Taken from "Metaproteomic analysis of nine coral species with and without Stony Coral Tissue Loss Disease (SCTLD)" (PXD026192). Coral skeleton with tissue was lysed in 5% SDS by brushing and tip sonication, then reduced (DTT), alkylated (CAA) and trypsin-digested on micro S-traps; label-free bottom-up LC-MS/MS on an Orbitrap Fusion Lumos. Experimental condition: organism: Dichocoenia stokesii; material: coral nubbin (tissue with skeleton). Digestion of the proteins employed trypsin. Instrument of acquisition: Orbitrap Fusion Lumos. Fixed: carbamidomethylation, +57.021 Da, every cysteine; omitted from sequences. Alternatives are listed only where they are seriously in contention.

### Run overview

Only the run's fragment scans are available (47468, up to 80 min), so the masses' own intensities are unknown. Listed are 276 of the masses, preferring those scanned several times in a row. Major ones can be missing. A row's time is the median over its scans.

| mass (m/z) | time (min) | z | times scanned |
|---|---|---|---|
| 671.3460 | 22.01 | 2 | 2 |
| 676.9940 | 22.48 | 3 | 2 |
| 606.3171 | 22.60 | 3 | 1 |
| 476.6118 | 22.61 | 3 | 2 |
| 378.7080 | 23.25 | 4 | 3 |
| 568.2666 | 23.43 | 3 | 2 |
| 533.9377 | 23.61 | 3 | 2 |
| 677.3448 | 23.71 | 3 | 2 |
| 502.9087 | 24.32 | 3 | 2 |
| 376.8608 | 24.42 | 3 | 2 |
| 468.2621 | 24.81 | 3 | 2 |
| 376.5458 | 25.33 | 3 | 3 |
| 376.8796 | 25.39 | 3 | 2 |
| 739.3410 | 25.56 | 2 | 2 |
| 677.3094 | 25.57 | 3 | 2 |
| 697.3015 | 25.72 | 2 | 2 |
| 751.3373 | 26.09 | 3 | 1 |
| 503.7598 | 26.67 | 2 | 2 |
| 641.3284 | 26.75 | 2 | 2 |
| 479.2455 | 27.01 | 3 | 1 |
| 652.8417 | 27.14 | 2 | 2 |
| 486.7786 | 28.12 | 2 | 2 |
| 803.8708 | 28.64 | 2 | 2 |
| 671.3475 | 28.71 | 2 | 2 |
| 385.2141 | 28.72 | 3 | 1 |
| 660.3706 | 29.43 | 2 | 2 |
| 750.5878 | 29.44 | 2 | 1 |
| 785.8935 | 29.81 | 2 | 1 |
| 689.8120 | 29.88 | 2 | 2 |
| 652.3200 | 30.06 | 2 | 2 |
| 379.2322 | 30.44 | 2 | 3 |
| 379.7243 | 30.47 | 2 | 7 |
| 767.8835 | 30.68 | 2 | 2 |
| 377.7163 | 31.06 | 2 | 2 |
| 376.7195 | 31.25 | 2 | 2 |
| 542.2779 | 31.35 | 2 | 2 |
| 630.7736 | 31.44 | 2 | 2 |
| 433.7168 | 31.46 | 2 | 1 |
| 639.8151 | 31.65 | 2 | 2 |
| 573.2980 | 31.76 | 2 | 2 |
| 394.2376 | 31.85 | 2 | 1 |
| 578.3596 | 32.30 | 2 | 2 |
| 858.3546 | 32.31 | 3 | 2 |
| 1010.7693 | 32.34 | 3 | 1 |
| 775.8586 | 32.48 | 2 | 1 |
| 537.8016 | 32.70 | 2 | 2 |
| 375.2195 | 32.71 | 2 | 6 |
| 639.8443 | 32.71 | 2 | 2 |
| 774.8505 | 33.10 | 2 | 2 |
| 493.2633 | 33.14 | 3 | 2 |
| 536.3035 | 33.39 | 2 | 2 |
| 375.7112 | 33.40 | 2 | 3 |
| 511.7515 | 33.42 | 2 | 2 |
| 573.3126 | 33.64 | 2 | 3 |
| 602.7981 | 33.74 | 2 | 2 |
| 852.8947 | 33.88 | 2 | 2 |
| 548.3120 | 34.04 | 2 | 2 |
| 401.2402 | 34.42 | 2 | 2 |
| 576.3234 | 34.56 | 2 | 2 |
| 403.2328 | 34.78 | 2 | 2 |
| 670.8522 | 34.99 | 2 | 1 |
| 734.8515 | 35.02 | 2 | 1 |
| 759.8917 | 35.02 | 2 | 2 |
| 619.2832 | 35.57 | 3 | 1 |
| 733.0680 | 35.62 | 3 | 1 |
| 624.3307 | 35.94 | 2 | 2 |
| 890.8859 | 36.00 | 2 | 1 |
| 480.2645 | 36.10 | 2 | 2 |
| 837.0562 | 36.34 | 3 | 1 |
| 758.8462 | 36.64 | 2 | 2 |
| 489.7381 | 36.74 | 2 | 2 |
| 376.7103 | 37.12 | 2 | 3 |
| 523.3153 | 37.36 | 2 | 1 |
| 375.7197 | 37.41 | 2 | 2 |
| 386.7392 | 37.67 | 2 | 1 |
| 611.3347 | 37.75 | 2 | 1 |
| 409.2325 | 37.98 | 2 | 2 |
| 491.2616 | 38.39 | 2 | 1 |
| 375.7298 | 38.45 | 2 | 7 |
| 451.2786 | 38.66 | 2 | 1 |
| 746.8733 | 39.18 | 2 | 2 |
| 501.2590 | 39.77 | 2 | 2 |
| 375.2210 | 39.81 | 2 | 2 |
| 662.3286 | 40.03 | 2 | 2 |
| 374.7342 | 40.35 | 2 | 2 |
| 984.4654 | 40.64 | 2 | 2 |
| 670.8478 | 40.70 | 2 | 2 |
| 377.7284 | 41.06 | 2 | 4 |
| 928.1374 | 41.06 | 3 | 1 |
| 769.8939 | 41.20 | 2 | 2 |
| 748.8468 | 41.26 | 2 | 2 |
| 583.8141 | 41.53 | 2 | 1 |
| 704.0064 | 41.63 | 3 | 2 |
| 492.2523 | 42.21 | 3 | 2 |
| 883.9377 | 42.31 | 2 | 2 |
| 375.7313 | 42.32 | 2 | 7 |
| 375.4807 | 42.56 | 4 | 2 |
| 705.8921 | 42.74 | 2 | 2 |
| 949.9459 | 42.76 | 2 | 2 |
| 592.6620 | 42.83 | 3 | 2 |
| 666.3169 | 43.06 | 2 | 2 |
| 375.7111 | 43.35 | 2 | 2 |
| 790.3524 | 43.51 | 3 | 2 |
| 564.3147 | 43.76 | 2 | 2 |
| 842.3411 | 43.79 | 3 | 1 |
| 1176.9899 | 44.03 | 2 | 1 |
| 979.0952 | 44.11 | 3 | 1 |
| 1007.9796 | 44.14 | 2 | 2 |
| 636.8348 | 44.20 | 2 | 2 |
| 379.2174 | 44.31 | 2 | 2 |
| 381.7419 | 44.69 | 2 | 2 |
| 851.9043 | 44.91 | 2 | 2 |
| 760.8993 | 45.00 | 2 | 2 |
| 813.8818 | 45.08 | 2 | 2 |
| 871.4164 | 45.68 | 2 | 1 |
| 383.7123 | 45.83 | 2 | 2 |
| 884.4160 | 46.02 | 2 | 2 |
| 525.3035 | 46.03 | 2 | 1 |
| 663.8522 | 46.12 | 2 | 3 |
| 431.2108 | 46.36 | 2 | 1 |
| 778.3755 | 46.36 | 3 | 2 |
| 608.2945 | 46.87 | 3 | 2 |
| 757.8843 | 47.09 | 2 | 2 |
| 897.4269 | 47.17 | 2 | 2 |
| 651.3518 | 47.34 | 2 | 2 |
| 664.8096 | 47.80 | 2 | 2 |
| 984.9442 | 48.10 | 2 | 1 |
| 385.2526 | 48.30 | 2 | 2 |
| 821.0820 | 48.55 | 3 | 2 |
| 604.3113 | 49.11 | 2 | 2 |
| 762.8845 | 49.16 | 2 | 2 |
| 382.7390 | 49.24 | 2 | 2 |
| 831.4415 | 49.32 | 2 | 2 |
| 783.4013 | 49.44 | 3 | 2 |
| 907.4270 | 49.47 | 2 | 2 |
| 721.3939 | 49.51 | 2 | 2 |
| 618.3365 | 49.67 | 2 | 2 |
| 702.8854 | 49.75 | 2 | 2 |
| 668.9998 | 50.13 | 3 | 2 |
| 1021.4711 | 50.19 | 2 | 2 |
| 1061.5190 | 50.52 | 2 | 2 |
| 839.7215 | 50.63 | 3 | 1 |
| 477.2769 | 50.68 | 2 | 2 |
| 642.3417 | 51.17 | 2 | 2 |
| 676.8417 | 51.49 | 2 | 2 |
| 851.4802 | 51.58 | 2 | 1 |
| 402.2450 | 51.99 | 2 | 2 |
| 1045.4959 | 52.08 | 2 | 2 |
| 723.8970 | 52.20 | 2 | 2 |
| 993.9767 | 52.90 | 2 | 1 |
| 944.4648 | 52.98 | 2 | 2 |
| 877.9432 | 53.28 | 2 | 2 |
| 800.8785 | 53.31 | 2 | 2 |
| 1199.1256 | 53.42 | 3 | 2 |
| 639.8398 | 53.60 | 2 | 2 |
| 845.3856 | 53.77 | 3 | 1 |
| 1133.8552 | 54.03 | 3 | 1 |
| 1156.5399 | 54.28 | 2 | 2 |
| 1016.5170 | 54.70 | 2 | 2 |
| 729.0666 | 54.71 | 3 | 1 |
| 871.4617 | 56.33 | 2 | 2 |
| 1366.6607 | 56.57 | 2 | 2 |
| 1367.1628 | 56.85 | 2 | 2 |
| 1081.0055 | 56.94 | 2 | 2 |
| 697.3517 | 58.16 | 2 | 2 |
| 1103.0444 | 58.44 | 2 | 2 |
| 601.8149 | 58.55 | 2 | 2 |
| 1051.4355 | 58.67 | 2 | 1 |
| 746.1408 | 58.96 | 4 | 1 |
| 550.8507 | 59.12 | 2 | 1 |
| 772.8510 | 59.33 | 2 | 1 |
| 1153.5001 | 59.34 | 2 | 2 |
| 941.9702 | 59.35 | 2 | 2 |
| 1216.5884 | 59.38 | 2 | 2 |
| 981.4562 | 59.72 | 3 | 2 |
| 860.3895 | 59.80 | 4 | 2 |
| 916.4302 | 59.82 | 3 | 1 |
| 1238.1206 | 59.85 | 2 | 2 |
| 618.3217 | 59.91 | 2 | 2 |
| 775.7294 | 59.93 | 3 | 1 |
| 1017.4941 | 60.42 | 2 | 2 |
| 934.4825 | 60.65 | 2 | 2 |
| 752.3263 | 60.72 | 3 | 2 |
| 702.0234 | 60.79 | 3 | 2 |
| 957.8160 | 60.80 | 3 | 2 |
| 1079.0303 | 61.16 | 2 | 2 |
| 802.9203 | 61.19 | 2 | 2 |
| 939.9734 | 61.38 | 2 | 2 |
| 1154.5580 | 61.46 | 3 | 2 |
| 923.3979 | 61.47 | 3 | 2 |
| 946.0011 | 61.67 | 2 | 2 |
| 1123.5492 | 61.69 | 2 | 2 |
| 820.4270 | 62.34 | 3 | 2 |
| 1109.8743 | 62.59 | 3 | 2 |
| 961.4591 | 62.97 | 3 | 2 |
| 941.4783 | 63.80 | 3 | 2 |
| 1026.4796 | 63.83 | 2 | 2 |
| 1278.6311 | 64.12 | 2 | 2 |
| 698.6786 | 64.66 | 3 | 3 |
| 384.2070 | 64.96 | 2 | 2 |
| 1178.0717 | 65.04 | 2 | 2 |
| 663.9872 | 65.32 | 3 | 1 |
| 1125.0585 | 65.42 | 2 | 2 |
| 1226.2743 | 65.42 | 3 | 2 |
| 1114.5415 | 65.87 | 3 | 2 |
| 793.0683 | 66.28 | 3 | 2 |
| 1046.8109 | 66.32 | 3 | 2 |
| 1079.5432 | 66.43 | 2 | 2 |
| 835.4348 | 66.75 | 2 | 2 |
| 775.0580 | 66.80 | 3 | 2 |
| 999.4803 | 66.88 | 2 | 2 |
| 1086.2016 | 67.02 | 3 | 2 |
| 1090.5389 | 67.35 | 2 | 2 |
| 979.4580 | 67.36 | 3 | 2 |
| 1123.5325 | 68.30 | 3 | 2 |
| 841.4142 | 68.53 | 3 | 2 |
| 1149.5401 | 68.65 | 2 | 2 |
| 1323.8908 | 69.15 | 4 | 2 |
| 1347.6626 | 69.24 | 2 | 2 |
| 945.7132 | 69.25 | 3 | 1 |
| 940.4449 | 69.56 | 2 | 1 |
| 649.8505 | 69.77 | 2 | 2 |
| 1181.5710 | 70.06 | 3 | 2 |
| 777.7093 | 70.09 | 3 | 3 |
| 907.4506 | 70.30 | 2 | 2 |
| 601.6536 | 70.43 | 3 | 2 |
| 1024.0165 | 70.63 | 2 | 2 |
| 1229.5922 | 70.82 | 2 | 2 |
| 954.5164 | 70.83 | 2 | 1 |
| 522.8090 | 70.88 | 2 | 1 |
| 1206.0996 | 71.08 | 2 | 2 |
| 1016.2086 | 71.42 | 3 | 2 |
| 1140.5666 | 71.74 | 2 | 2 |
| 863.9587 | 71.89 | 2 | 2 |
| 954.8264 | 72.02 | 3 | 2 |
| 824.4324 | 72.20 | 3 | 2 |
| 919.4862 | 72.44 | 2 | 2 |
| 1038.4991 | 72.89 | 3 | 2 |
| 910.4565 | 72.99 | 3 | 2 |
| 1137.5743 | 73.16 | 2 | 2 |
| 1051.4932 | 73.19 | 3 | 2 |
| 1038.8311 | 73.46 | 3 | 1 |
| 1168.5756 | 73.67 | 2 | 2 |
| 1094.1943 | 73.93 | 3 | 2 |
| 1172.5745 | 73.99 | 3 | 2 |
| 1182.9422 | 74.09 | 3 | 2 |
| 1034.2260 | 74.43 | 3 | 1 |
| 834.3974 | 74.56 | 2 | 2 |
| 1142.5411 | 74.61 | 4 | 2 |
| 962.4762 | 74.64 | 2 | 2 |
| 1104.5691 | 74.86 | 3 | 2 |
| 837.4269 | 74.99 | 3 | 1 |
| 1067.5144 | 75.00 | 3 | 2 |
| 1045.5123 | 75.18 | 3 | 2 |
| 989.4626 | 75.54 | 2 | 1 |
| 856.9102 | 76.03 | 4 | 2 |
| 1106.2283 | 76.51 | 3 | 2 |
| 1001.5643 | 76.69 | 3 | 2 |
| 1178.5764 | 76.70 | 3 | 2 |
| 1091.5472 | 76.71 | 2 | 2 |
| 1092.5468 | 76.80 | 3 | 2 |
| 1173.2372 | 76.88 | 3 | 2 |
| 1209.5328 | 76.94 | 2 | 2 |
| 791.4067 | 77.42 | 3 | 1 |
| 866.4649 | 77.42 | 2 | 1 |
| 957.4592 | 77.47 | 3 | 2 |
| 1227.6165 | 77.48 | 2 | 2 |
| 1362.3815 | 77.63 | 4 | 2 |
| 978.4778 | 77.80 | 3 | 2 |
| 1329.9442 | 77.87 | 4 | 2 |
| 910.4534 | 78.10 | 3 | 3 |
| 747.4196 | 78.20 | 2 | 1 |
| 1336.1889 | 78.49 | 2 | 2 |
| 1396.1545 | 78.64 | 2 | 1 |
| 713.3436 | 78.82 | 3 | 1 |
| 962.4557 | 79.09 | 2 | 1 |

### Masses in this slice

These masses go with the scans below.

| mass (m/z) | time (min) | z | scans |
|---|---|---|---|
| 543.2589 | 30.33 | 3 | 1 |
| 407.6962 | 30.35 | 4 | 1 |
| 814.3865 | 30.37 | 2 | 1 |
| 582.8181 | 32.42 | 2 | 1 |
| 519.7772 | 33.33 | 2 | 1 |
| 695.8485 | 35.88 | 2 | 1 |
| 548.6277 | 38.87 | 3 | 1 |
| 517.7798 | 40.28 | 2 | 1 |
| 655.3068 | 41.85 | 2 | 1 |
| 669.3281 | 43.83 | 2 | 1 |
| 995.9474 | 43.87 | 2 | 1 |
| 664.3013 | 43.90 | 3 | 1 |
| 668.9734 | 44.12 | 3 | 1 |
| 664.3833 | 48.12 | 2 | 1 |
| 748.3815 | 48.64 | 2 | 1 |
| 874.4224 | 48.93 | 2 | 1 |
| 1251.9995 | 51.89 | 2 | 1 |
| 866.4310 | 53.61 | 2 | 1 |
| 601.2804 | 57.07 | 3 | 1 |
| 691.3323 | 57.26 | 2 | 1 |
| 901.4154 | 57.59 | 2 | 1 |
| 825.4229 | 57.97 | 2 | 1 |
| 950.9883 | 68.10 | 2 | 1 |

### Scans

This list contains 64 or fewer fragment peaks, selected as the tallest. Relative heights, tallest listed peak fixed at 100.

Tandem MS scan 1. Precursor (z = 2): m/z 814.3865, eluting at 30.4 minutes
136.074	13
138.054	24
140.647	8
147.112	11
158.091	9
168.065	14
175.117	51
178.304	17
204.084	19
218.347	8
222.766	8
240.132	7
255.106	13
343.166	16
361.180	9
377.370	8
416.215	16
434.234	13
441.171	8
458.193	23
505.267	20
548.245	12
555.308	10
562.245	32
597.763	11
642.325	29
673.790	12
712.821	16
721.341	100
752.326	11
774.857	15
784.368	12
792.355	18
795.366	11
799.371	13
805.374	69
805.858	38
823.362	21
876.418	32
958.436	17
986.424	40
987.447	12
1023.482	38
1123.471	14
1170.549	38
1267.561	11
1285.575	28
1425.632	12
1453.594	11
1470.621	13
Peak labels: 136.074 is imm(Y) | 158.091 is y1-NH3 | 175.117 is y1 | 343.166 is b3 | 416.215 is y4-H2O | 434.234 is y4 | 441.171 is b4-NH3 | 458.193 is b4 | 505.267 is y5 | 562.245 is b9^2+ | 597.763 is b10^2+ | 642.325 is y6 | 712.821 is y12-NH3^2+ | 721.341 is y12^2+ | 752.326 is b6 | 795.366 is a7 | 805.374 is precursor-H2O^2+ | 805.858 is precursor-NH3^2+ | 823.362 is b7 | 876.418 is y8 | 986.424 is b8 | 1023.482 is y9 | 1123.471 is b9 | 1170.549 is y10 | 1267.561 is y11-H2O | 1285.575 is y11
Proposed peptide: ADRN(deam)FFAYHASTAR (99%)

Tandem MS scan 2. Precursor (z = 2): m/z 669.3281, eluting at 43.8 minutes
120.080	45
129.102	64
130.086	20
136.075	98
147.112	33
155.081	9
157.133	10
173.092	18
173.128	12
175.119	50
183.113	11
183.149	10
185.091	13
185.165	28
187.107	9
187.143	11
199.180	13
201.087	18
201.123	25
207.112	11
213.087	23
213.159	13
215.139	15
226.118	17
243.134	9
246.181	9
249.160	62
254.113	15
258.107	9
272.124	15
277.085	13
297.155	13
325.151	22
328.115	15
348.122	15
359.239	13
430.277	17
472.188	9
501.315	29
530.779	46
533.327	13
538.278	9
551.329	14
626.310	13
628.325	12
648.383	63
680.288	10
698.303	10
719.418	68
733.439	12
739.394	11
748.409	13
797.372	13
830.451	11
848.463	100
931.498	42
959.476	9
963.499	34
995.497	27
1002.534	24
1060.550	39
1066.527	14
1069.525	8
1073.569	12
Peak labels: 120.080 is imm(F) | 173.092 is a2 | 175.119 is y1 | 201.087 is b2 | 254.113 is b3-H2O | 272.124 is b3 | 325.151 is b4-H2O | 348.122 is int AM(ox)E | 359.239 is y3 | 430.277 is y4 | 472.188 is b5-H2O | 501.315 is y5 | 648.383 is y6 | 719.418 is y7 | 830.451 is y8-H2O | 848.463 is y8 | 931.498 is y9-CH4SO | 995.497 is y9 | 1002.534 is y10-CH4SO | 1066.527 is y10 | 1073.569 is y11-CH4SO
Proposed peptide: EAAAM(ox)EAFAAALR (99%)

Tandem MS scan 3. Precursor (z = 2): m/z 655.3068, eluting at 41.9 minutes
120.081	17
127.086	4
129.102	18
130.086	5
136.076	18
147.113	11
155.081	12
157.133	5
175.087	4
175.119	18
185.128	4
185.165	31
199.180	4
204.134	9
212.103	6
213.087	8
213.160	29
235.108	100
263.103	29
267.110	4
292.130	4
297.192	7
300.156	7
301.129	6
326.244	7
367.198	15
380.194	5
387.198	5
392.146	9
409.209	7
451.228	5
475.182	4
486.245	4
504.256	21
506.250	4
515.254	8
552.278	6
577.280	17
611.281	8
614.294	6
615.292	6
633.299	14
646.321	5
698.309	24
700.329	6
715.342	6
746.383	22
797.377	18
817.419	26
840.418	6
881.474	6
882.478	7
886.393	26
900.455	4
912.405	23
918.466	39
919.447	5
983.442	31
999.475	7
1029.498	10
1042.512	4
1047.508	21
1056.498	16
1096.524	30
Peak labels: nothing assigned
Proposed peptide: no reliable match

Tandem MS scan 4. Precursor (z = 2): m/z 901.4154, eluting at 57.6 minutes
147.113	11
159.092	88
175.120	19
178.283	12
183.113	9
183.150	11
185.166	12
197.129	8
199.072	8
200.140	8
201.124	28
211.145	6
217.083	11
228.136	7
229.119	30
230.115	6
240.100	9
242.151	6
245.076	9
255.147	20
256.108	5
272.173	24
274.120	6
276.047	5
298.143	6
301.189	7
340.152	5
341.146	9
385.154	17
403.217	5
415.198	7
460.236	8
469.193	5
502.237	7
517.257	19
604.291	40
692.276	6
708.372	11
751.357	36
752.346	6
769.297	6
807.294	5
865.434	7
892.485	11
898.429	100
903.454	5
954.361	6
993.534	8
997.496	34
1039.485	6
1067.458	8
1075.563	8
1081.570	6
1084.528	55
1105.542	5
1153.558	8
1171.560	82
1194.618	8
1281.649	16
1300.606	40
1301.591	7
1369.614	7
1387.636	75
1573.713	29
Peak labels: nothing assigned
Proposed peptide: no reliable match

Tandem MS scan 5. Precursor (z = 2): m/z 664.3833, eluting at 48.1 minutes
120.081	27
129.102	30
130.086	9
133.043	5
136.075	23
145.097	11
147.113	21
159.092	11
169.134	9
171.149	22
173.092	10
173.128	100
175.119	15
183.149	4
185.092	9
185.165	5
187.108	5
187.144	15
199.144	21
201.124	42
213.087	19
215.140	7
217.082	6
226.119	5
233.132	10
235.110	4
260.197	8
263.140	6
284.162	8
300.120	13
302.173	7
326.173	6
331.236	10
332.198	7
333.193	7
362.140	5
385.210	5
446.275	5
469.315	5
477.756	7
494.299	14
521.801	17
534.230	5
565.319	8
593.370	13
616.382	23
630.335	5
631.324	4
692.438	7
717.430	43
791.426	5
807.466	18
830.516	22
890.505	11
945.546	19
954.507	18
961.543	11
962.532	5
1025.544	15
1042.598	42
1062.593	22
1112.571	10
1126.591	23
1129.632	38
Peak labels: 171.149 is a2 | 175.119 is y1 | 199.144 is b2 | 284.162 is int VSP | 300.120 is int SPD | 326.173 is int PDI | 446.275 is y4 | 521.801 is y10^2+ | 565.319 is y11^2+ | 616.382 is y6 | 717.430 is y7 | 830.516 is y8 | 945.546 is y9 | 1042.598 is y10 | 1129.632 is y11
Proposed peptide: VVSPDITGLALSR (99%)
Probable co-eluting peptide: TVTAM(ox)DVVYALK (2+), giving 147.113 is y1 | 201.124 is b2 | 260.197 is y2 | 302.173 is b3 | 331.236 is y3 | 494.299 is y4 | 593.370 is y5 | 692.438 is y6 | 807.466 is y7 | 954.507 is y8 | 1025.544 is y9 | 1126.591 is y10

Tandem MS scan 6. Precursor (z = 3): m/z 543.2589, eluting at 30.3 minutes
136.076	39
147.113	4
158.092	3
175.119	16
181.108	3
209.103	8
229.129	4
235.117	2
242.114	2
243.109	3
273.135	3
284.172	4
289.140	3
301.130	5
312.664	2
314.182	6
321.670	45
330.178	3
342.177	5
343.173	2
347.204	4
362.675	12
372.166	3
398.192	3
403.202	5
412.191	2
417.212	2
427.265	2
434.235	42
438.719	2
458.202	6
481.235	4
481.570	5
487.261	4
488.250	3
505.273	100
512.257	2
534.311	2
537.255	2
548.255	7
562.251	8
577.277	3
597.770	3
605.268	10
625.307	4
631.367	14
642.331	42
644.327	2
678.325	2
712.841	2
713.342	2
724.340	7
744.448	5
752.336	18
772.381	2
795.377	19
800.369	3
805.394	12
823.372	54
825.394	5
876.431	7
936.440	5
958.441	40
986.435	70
The same neutral mass as scan 1, in a different charge state and at about the same time. The peaks in common include that scan's b8, b9^2+, b10^2+, y1, y4, y5, y6 and y8.
Peak labels: 136.076 is imm(Y) | 158.092 is y1-NH3 | 175.119 is y1 | 181.108 is int HA-CO | 209.103 is int HA | 229.129 is y2-NH3 | 273.135 is int YH-CO | 301.130 is int YH | 312.664 is y6-H2O^2+ | 321.670 is y6^2+ | 330.178 is y3-NH3 | 343.173 is b3 | 347.204 is y3 | 372.166 is int AYH | 403.202 is y7^2+ | 412.191 is b7^2+ | 417.212 is y4-NH3 | 434.235 is y4 | 438.719 is y8^2+ | 458.202 is b4 | 481.235 is y12^3+ | 481.570 is y12^3+ isotope | 487.261 is y5-H2O | 488.250 is y5-NH3 | 505.273 is y5 | 512.257 is y9^2+ | 537.255 is precursor-H2O^3+ | 562.251 is b9^2+ | 577.277 is y10-NH3^2+ | 597.770 is b10^2+ | 605.268 is b5 | 625.307 is y6-NH3 | 642.331 is y6 | 712.841 is y12-NH3^2+ | 713.342 is y12-NH3^2+ isotope | 724.340 is a6 | 752.336 is b6 | 795.377 is a7 | 805.394 is y7 | 823.372 is b7 | 876.431 is y8 | 958.441 is a8 | 986.435 is b8
Proposed peptide: ADRN(deam)FFAYHASTAR (99%)

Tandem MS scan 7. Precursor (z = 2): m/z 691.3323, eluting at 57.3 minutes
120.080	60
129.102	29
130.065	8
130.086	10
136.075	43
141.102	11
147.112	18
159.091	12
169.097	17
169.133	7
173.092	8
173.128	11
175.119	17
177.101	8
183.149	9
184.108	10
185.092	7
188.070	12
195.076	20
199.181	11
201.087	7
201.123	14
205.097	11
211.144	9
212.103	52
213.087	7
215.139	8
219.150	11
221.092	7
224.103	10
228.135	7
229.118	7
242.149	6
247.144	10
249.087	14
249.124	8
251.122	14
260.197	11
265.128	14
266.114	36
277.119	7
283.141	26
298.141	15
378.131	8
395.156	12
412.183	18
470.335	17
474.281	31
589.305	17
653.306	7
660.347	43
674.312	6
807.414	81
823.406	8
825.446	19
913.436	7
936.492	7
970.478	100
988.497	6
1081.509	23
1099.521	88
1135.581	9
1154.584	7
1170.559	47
Peak labels: 120.080 is imm(F) | 136.075 is imm(Y) | 141.102 is int PA-CO | 159.091 is imm(W) | 169.097 is int PA | 173.092 is int AE-CO | 184.108 is a2 | 195.076 is b2-NH3 | 201.087 is int AE | 205.097 is y1 | 212.103 is b2 | 265.128 is b3-H2O | 266.114 is b3-NH3 | 283.141 is b3 | 298.141 is int PAE | 395.156 is b4-NH3 | 412.183 is b4 | 474.281 is y3 | 589.305 is y4 | 660.347 is y5 | 807.414 is y6 | 970.478 is y7 | 1081.509 is y8-H2O | 1099.521 is y8 | 1170.559 is y9
Proposed peptide: NPAEYFADRLW (99%)

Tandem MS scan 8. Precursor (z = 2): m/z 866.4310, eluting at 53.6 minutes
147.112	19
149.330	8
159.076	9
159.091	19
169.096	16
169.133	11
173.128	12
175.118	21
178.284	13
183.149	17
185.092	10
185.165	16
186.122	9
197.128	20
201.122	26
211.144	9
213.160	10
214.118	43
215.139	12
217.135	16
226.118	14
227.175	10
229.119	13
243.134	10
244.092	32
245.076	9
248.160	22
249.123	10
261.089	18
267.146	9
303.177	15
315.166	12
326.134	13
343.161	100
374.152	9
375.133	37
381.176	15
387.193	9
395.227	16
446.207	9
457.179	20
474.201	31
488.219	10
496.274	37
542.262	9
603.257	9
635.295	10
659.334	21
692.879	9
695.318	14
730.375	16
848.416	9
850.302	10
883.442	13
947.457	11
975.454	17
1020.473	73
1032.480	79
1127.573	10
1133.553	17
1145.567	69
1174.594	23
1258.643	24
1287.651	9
Peak labels: 147.112 is y1 | 186.122 is a2 | 214.118 is b2 | 227.175 is int II | 244.092 is int NE | 248.160 is y2 | 249.123 is int TF | 261.089 is int EM | 315.166 is a3 | 326.134 is b3-NH3 | 343.161 is b3 | 375.133 is int NEM | 395.227 is y3 | 446.207 is a4 | 457.179 is b4-NH3 | 474.201 is b4 | 488.219 is int NEMI | 496.274 is y4 | 659.334 is y5 | 730.375 is y6 | 975.454 is y9 | 1032.480 is y10 | 1145.567 is y11 | 1258.643 is y12
Proposed peptide: VNEMIIGGGMAYTFTK (99%)

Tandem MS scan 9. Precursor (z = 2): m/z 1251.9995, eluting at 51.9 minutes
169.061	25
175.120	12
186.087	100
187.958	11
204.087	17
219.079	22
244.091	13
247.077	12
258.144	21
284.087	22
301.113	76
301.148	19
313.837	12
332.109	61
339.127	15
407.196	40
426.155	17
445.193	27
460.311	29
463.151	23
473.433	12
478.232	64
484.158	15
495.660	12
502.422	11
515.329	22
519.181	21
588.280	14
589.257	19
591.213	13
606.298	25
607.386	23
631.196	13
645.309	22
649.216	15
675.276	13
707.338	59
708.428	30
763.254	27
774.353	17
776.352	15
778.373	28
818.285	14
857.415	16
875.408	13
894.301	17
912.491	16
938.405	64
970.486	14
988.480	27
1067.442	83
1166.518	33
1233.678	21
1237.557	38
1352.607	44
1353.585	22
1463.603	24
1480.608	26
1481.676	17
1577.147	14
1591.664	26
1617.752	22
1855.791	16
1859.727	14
Peak labels: 169.061 is b2-NH3 | 186.087 is b2 | 258.144 is y2-H2O | 284.087 is b3-NH3 | 301.113 is b3 | 301.148 is int TQA | 332.109 is int SED | 407.196 is y3 | 463.151 is int DMSE | 478.232 is y4 | 519.181 is b5 | 588.280 is y5-H2O | 631.196 is b6-NH3 | 707.338 is y6 | 763.254 is b7 | 1855.791 is y16
Proposed peptide: NADMSEDM(ox)QADAIECVTQAMEK (90%)

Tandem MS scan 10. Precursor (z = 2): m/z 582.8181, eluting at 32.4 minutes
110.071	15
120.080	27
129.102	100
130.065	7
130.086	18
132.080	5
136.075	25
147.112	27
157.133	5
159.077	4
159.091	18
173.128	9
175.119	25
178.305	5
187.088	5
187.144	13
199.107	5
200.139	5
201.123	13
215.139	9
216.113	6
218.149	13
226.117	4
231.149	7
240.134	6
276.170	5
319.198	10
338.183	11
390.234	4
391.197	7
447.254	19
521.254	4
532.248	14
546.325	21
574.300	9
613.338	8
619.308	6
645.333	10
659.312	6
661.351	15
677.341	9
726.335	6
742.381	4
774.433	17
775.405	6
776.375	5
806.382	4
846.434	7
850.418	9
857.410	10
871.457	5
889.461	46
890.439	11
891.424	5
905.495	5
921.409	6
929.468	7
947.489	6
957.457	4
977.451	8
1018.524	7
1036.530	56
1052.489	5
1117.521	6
Peak labels: 120.080 is imm(F) | 129.102 is y1-H2O | 130.086 is y1-NH3 | 147.112 is y1 | 200.139 is y2-H2O | 201.123 is y2-NH3 | 218.149 is y2 | 276.170 is b2 | 319.198 is y3 | 390.234 is y4 | 391.197 is b3 | 447.254 is y5 | 546.325 is y6 | 574.300 is precursor-NH3^2+ | 619.308 is b5 | 661.351 is y7 | 774.433 is y8 | 846.434 is b8 | 871.457 is y9-H2O | 889.461 is y9 | 929.468 is b9-H2O | 947.489 is b9 | 1018.524 is b10 | 1036.530 is y10
Proposed peptide: KFDLDVGATAK (99%)

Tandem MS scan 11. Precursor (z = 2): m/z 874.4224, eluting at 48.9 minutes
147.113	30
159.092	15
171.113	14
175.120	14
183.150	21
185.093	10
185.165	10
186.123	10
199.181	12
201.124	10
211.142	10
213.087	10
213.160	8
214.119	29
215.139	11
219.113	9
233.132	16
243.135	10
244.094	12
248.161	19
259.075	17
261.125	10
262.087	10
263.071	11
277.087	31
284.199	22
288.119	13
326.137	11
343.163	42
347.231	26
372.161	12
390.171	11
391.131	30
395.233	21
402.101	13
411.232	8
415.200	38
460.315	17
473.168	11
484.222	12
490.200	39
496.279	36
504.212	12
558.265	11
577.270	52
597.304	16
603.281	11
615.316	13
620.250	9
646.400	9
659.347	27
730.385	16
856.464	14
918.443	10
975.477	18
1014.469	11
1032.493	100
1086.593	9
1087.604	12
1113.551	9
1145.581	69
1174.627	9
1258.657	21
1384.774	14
Against scan 8, the neutral mass is about 15.98 Da heavier. The peaks in common include scan 8's y2, y3, y4, y5, y6, y10, y11 and y12.
Peak labels: 147.113 is y1 | 171.113 is int IG | 186.123 is a2 | 214.119 is b2 | 244.094 is int NE | 248.161 is y2 | 259.075 is int EM(ox)-H2O | 277.087 is int EM(ox) | 284.199 is int IIG | 326.137 is b3-NH3 | 343.163 is b3 | 372.161 is int EM(ox)I-H2O | 390.171 is int EM(ox)I | 391.131 is int NEM(ox) | 395.233 is y3 | 473.168 is b4-NH3 | 490.200 is b4 | 496.279 is y4 | 504.212 is int NEM(ox)I | 603.281 is b5 | 659.347 is y5 | 730.385 is y6 | 918.443 is y8 | 975.477 is y9 | 1014.469 is y10-H2O | 1032.493 is y10 | 1145.581 is y11 | 1258.657 is y12
Proposed peptide: VNEM(ox)IIGGGMAYTFTK (99%)

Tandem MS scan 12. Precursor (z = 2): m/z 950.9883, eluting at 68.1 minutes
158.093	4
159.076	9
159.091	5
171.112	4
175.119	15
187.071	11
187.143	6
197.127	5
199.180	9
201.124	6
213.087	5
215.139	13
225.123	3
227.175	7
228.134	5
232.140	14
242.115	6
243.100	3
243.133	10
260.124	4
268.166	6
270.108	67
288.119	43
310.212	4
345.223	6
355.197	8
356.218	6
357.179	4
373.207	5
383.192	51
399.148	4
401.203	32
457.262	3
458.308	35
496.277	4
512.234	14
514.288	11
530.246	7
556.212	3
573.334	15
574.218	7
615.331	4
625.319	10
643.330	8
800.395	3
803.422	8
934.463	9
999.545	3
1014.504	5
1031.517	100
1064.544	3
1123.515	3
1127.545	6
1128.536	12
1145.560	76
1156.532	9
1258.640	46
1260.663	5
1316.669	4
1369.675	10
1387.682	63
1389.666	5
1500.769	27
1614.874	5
Peak labels: nothing assigned
Proposed peptide: no reliable match

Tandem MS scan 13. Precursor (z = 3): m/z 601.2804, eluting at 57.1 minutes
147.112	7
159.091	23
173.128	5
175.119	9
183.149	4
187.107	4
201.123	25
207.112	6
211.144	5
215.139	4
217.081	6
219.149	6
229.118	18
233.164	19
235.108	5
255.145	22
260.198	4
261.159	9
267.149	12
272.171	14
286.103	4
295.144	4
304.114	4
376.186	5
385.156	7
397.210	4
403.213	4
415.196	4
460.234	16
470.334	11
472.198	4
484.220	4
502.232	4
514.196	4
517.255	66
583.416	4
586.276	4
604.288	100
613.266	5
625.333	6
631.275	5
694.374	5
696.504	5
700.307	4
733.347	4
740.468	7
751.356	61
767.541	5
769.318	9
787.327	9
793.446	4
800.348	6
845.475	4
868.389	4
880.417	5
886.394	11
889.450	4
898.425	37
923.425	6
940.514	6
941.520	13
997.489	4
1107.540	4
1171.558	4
Peak labels: nothing assigned
Proposed peptide: unidentified

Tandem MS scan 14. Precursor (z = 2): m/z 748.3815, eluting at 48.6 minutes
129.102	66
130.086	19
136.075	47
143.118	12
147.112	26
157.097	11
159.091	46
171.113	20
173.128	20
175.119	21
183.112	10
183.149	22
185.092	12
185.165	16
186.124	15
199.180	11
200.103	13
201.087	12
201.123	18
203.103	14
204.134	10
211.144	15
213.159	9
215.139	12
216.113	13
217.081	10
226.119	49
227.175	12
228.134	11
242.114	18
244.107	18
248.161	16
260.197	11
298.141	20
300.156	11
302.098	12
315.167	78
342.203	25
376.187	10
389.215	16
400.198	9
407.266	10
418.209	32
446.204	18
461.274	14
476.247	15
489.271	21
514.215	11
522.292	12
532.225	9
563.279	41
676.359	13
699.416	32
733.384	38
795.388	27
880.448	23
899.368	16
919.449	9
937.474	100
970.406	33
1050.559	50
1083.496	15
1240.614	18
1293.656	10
Peak labels: 129.102 is y1-H2O | 130.086 is y1-NH3 | 143.118 is int IG-CO | 147.112 is y1 | 159.091 is imm(W) | 171.113 is int IG | 173.128 is int IS-CO | 183.112 is int IS-H2O | 185.092 is b2-H2O | 186.124 is y2-H2O | 201.123 is int IS | 203.103 is b2 | 204.134 is y2 | 216.113 is int GW-CO | 242.114 is b3-H2O | 244.107 is int GW | 315.167 is y3-NH3 | 389.215 is y4 | 418.209 is a4 | 446.204 is b4 | 476.247 is y5 | 563.279 is y6 | 676.359 is y7 | 733.384 is y8 | 880.448 is y9 | 937.474 is y10 | 1050.559 is y11 | 1293.656 is y13
Proposed peptide: TTGWIGFGISSGQGK (99%)

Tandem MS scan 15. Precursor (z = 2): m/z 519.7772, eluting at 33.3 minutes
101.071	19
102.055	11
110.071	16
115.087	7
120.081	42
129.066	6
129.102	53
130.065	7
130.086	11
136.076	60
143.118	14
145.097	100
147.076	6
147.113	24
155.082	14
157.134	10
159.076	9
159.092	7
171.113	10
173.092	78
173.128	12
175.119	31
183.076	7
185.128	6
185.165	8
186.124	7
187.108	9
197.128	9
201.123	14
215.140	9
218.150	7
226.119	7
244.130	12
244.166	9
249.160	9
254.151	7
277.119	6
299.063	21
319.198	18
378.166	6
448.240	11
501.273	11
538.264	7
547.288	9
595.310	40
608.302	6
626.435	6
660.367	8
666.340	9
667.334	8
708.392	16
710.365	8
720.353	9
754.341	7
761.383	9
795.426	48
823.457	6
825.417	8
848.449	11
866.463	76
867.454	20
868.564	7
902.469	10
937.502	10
Peak labels: 102.055 is imm(E) | 120.081 is imm(F) | 129.102 is y1-H2O | 130.086 is y1-NH3 | 145.097 is a2 | 147.113 is y1 | 155.082 is b2-H2O | 159.076 is int AS | 173.092 is b2 | 201.123 is y2-NH3 | 218.150 is y2 | 226.119 is b3-H2O | 244.130 is b3 | 277.119 is int FE | 319.198 is y3 | 378.166 is int FET | 448.240 is y4 | 595.310 is y5 | 708.392 is y6 | 720.353 is b7 | 795.426 is y7 | 848.449 is y8-H2O | 866.463 is y8 | 937.502 is y9
Proposed peptide: TAASIFETAK (99%)

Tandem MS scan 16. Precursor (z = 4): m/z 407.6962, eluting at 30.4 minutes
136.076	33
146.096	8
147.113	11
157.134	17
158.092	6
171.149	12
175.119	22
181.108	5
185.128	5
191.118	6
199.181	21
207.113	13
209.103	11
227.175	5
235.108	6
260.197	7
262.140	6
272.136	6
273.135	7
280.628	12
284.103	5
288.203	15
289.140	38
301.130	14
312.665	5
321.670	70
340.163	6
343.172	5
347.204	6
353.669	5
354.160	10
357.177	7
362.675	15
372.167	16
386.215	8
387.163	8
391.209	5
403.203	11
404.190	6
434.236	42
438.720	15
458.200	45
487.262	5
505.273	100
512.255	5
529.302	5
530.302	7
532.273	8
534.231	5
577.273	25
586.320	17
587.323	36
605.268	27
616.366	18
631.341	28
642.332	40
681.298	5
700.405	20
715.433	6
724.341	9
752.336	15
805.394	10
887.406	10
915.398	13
The same neutral mass as scan 6, at another charge and at about the same time. Recurring here: that scan's y4, y5, y6, y6^2+, y7, y7^2+, y8^2+ and y9^2+.
Peak labels: 136.076 is imm(Y) | 158.092 is y1-NH3 | 175.119 is y1 | 181.108 is int HA-CO | 207.113 is int AY-CO | 209.103 is int HA | 235.108 is int AY | 272.136 is int DR | 273.135 is int YH-CO | 301.130 is int YH | 312.665 is y6-H2O^2+ | 321.670 is y6^2+ | 343.172 is b3 | 347.204 is y3 | 372.167 is int AYH | 387.163 is int DRN(deam) | 403.203 is y7^2+ | 434.236 is y4 | 438.720 is y8^2+ | 458.200 is b4 | 487.262 is y5-H2O | 505.273 is y5 | 512.255 is y9^2+ | 534.231 is int DRN(deam)F | 577.273 is y10-NH3^2+ | 605.268 is b5 | 642.332 is y6 | 724.341 is a6 | 752.336 is b6 | 805.394 is y7
Proposed peptide: ADRN(deam)FFAYHASTAR (99%)

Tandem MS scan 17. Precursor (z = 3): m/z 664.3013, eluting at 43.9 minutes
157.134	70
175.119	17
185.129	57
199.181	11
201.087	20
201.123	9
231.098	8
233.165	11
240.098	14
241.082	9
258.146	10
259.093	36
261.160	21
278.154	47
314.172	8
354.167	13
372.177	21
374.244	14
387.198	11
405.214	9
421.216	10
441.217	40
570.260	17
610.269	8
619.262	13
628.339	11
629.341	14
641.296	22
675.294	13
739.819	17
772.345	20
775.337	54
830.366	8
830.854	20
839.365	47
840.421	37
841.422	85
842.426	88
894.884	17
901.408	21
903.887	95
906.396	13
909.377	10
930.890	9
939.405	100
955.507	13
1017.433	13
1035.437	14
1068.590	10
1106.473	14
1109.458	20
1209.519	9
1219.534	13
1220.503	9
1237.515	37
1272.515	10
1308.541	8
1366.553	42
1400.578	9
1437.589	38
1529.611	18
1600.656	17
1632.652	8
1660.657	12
Peak labels: 157.134 is a2 | 185.129 is b2 | 201.087 is int AE | 231.098 is int EE-CO | 241.082 is int EE-H2O | 259.093 is int EE | 314.172 is b3 | 441.217 is y3 | 570.260 is y4 | 641.296 is y5 | 675.294 is y10^2+ | 739.819 is y11^2+ | 775.337 is y12^2+ | 830.366 is y13-H2O^2+ | 830.854 is y13-NH3^2+ | 839.365 is y13^2+ | 894.884 is y14-H2O^2+ | 903.887 is y14^2+ | 930.890 is y15-NH3^2+ | 939.405 is y15^2+
Proposed peptide: LAEQAERYEEMAEFM(ox)K (99%)

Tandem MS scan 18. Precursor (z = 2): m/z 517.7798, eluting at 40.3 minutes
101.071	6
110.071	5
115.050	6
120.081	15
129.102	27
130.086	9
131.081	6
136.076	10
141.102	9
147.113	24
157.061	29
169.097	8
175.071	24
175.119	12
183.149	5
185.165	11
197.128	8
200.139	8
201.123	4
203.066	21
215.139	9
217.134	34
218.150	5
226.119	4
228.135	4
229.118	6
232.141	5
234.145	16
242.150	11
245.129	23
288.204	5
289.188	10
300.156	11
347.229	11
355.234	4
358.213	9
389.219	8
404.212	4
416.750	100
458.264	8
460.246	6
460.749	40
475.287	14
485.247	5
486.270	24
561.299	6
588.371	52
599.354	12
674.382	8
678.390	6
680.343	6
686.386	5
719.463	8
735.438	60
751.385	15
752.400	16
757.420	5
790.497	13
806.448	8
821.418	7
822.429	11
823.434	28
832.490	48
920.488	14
Peak labels: 101.071 is imm(Q) | 120.081 is imm(F) | 129.102 is y1-H2O | 130.086 is y1-NH3 | 147.113 is y1 | 175.071 is a2 | 201.123 is int LS | 203.066 is b2 | 217.134 is int PF-CO | 234.145 is y2 | 242.150 is int LQ | 245.129 is int PF | 347.229 is y3 | 355.234 is int LQL | 358.213 is int PFL | 389.219 is int FLQ | 416.750 is y7^2+ | 458.264 is y4-NH3 | 475.287 is y4 | 486.270 is int PFLQ | 588.371 is y5 | 599.354 is int PFLQL | 686.386 is int PFLQLS | 735.438 is y6 | 832.490 is y7
Proposed peptide: SDPFLQLSK (99%)

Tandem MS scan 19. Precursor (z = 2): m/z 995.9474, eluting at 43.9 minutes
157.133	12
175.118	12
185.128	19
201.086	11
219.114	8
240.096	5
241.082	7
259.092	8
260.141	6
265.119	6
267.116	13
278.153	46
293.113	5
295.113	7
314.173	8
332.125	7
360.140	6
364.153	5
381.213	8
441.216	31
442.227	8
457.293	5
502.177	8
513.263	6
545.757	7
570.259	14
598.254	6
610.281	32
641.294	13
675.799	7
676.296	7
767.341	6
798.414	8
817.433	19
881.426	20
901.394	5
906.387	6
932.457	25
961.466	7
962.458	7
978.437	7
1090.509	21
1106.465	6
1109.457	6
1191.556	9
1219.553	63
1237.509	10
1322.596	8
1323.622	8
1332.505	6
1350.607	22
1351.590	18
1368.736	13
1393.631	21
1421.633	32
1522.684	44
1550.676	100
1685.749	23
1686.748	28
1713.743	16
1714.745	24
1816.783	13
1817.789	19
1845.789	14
The same neutral mass as scan 17, in a different charge state and at about the same time. The peaks in common include scan 17's b2, b3, y3, y4 and y5.
Peak labels: 157.133 is a2 | 185.128 is b2 | 201.086 is int AE | 241.082 is int EE-H2O | 259.092 is int EE | 265.119 is int YE-CO | 267.116 is int FM(ox)-CO | 293.113 is int YE | 295.113 is int FM(ox) | 314.173 is b3 | 332.125 is int EMA | 441.216 is y3 | 442.227 is b4 | 513.263 is b5 | 545.757 is b9^2+ | 570.259 is y4 | 610.281 is b10^2+ | 641.294 is y5 | 675.799 is b11^2+ | 676.296 is b11^2+ isotope | 767.341 is b13-NH3^2+ | 798.414 is b7 | 961.466 is b8 | 1090.509 is b9 | 1191.556 is a10 | 1219.553 is b10 | 1322.596 is a11 | 1350.607 is b11 | 1393.631 is a12 | 1421.633 is b12 | 1522.684 is a13 | 1550.676 is b13
Proposed peptide: LAEQAERYEEMAEFM(ox)K (99%)

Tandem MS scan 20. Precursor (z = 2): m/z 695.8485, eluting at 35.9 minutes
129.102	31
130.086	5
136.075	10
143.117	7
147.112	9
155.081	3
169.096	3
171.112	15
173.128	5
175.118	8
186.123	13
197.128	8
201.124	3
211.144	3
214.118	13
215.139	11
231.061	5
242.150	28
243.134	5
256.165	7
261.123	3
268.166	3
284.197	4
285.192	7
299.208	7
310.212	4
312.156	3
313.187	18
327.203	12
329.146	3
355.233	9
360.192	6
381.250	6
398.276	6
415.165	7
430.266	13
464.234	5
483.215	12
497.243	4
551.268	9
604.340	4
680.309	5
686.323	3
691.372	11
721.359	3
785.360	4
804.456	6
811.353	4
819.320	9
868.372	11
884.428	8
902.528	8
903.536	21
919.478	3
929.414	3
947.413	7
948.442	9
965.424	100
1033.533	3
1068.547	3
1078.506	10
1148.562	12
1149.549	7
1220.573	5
Peak labels: nothing assigned
Proposed peptide: no peptide assigned

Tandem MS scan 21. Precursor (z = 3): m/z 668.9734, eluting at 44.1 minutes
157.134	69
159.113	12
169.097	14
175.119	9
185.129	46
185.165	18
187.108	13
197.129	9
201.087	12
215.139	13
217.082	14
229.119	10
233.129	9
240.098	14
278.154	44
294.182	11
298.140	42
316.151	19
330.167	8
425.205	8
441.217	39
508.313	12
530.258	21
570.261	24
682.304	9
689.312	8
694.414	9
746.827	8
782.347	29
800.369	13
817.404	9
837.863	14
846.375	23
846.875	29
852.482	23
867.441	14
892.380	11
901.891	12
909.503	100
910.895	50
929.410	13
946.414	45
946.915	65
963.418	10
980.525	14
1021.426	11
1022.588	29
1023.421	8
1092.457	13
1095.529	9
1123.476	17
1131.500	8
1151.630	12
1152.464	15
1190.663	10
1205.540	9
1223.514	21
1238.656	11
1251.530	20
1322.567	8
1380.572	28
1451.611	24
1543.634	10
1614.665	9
Peak labels: 157.134 is a2 | 185.129 is b2 | 425.205 is b4-NH3 | 441.217 is y3 | 570.261 is y4 | 682.304 is y10^2+ | 746.827 is y11^2+ | 782.347 is y12^2+ | 837.863 is y13-NH3^2+ | 846.375 is y13^2+ | 846.875 is y13^2+ isotope | 901.891 is y14-H2O^2+ | 910.895 is y14^2+ | 946.414 is y15^2+ | 946.915 is y15^2+ isotope
Proposed peptide: LAEQAERYE(me)EMAEFM(ox)K (30%); or LAEQAERYEE(me)MAEFM(ox)K (30%); or LAEQAER(me)YEEMAEFM(ox)K (20%); or another sequence or form (20%)
The fragments leave the site open.

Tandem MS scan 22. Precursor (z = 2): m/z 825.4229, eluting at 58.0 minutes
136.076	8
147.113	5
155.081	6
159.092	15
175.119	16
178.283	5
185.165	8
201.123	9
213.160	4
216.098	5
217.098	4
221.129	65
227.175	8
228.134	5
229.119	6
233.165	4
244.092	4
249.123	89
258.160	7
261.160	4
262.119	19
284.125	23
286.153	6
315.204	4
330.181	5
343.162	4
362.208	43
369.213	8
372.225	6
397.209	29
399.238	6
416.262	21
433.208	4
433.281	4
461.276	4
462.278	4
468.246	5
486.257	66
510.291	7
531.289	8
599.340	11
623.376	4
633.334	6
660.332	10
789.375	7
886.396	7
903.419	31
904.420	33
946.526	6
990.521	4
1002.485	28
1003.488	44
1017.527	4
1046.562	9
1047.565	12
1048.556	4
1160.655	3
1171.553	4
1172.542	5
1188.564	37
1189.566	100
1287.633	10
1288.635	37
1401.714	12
Peak labels: nothing assigned
Proposed peptide: unidentified
Part of the spectrum fits: TFLVWVNEEDQLR (2+), giving 175.119 is y1 | 249.123 is b2 | 362.208 is b3 | 416.262 is y3 | 461.276 is b4 | 531.289 is y4 | 660.332 is y5 | 789.375 is y6 | 903.419 is y7 | 1002.485 is y8 | 1188.564 is y9 | 1287.633 is y10

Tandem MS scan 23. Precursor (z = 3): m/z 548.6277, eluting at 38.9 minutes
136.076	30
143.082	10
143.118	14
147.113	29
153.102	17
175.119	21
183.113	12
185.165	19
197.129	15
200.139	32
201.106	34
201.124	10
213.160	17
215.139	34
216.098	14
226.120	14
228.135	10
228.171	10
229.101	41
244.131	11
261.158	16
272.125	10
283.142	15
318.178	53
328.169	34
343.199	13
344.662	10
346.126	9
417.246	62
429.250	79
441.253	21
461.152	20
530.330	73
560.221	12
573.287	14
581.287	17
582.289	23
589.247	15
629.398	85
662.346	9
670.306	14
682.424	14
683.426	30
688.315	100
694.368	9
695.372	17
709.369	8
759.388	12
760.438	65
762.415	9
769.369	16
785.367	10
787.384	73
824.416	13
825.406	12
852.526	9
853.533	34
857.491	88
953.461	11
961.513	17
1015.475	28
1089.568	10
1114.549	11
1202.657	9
Peak labels: 147.113 is y1 | 185.165 is int VL-CO | 197.129 is int VP | 201.106 is int PM-CO | 213.160 is int VL | 228.171 is b2 | 229.101 is int PM | 244.131 is y2-NH3 | 261.158 is y2 | 318.178 is y3 | 328.169 is int VPM | 343.199 is b3 | 344.662 is b6^2+ | 346.126 is int DTE | 417.246 is y4 | 429.250 is y8^2+ | 441.253 is int PMVL | 461.152 is int DTED | 530.330 is y5 | 573.287 is b5 | 629.398 is y6 | 670.306 is b6-H2O | 688.315 is b6 | 759.388 is a7 | 760.438 is y7 | 769.369 is b7-H2O | 787.384 is b7 | 857.491 is y8 | 1015.475 is b9 | 1114.549 is b10
Proposed peptide: VKDTEDVPMVLVGNK (99%)

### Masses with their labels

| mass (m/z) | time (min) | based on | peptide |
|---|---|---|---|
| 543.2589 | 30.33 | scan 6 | ADRN(deam)FFAYHASTAR |
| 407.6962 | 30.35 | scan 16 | ADRN(deam)FFAYHASTAR |
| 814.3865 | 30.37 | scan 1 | ADRN(deam)FFAYHASTAR |
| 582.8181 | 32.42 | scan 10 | KFDLDVGATAK |
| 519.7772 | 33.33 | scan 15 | TAASIFETAK |
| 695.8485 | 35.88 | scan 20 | unknown |
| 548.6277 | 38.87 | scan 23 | VKDTEDVPMVLVGNK |
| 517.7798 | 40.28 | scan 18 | SDPFLQLSK |
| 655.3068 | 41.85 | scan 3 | unknown |
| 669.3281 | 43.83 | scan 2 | EAAAM(ox)EAFAAALR |
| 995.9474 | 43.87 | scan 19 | LAEQAERYEEMAEFM(ox)K |
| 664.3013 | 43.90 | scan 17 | LAEQAERYEEMAEFM(ox)K |
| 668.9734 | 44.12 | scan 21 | LAEQAERYE(me)EMAEFM(ox)K (only a guess) |
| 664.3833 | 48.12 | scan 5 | VVSPDITGLALSR |
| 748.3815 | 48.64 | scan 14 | TTGWIGFGISSGQGK |
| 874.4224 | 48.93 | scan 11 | VNEM(ox)IIGGGMAYTFTK |
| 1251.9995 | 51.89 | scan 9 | NADMSEDM(ox)QADAIECVTQAMEK |
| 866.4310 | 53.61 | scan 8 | VNEMIIGGGMAYTFTK |
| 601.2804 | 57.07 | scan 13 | unknown |
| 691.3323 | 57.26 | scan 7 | NPAEYFADRLW |
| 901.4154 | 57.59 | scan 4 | unknown |
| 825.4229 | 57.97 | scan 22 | unknown |
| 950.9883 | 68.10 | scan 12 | unknown |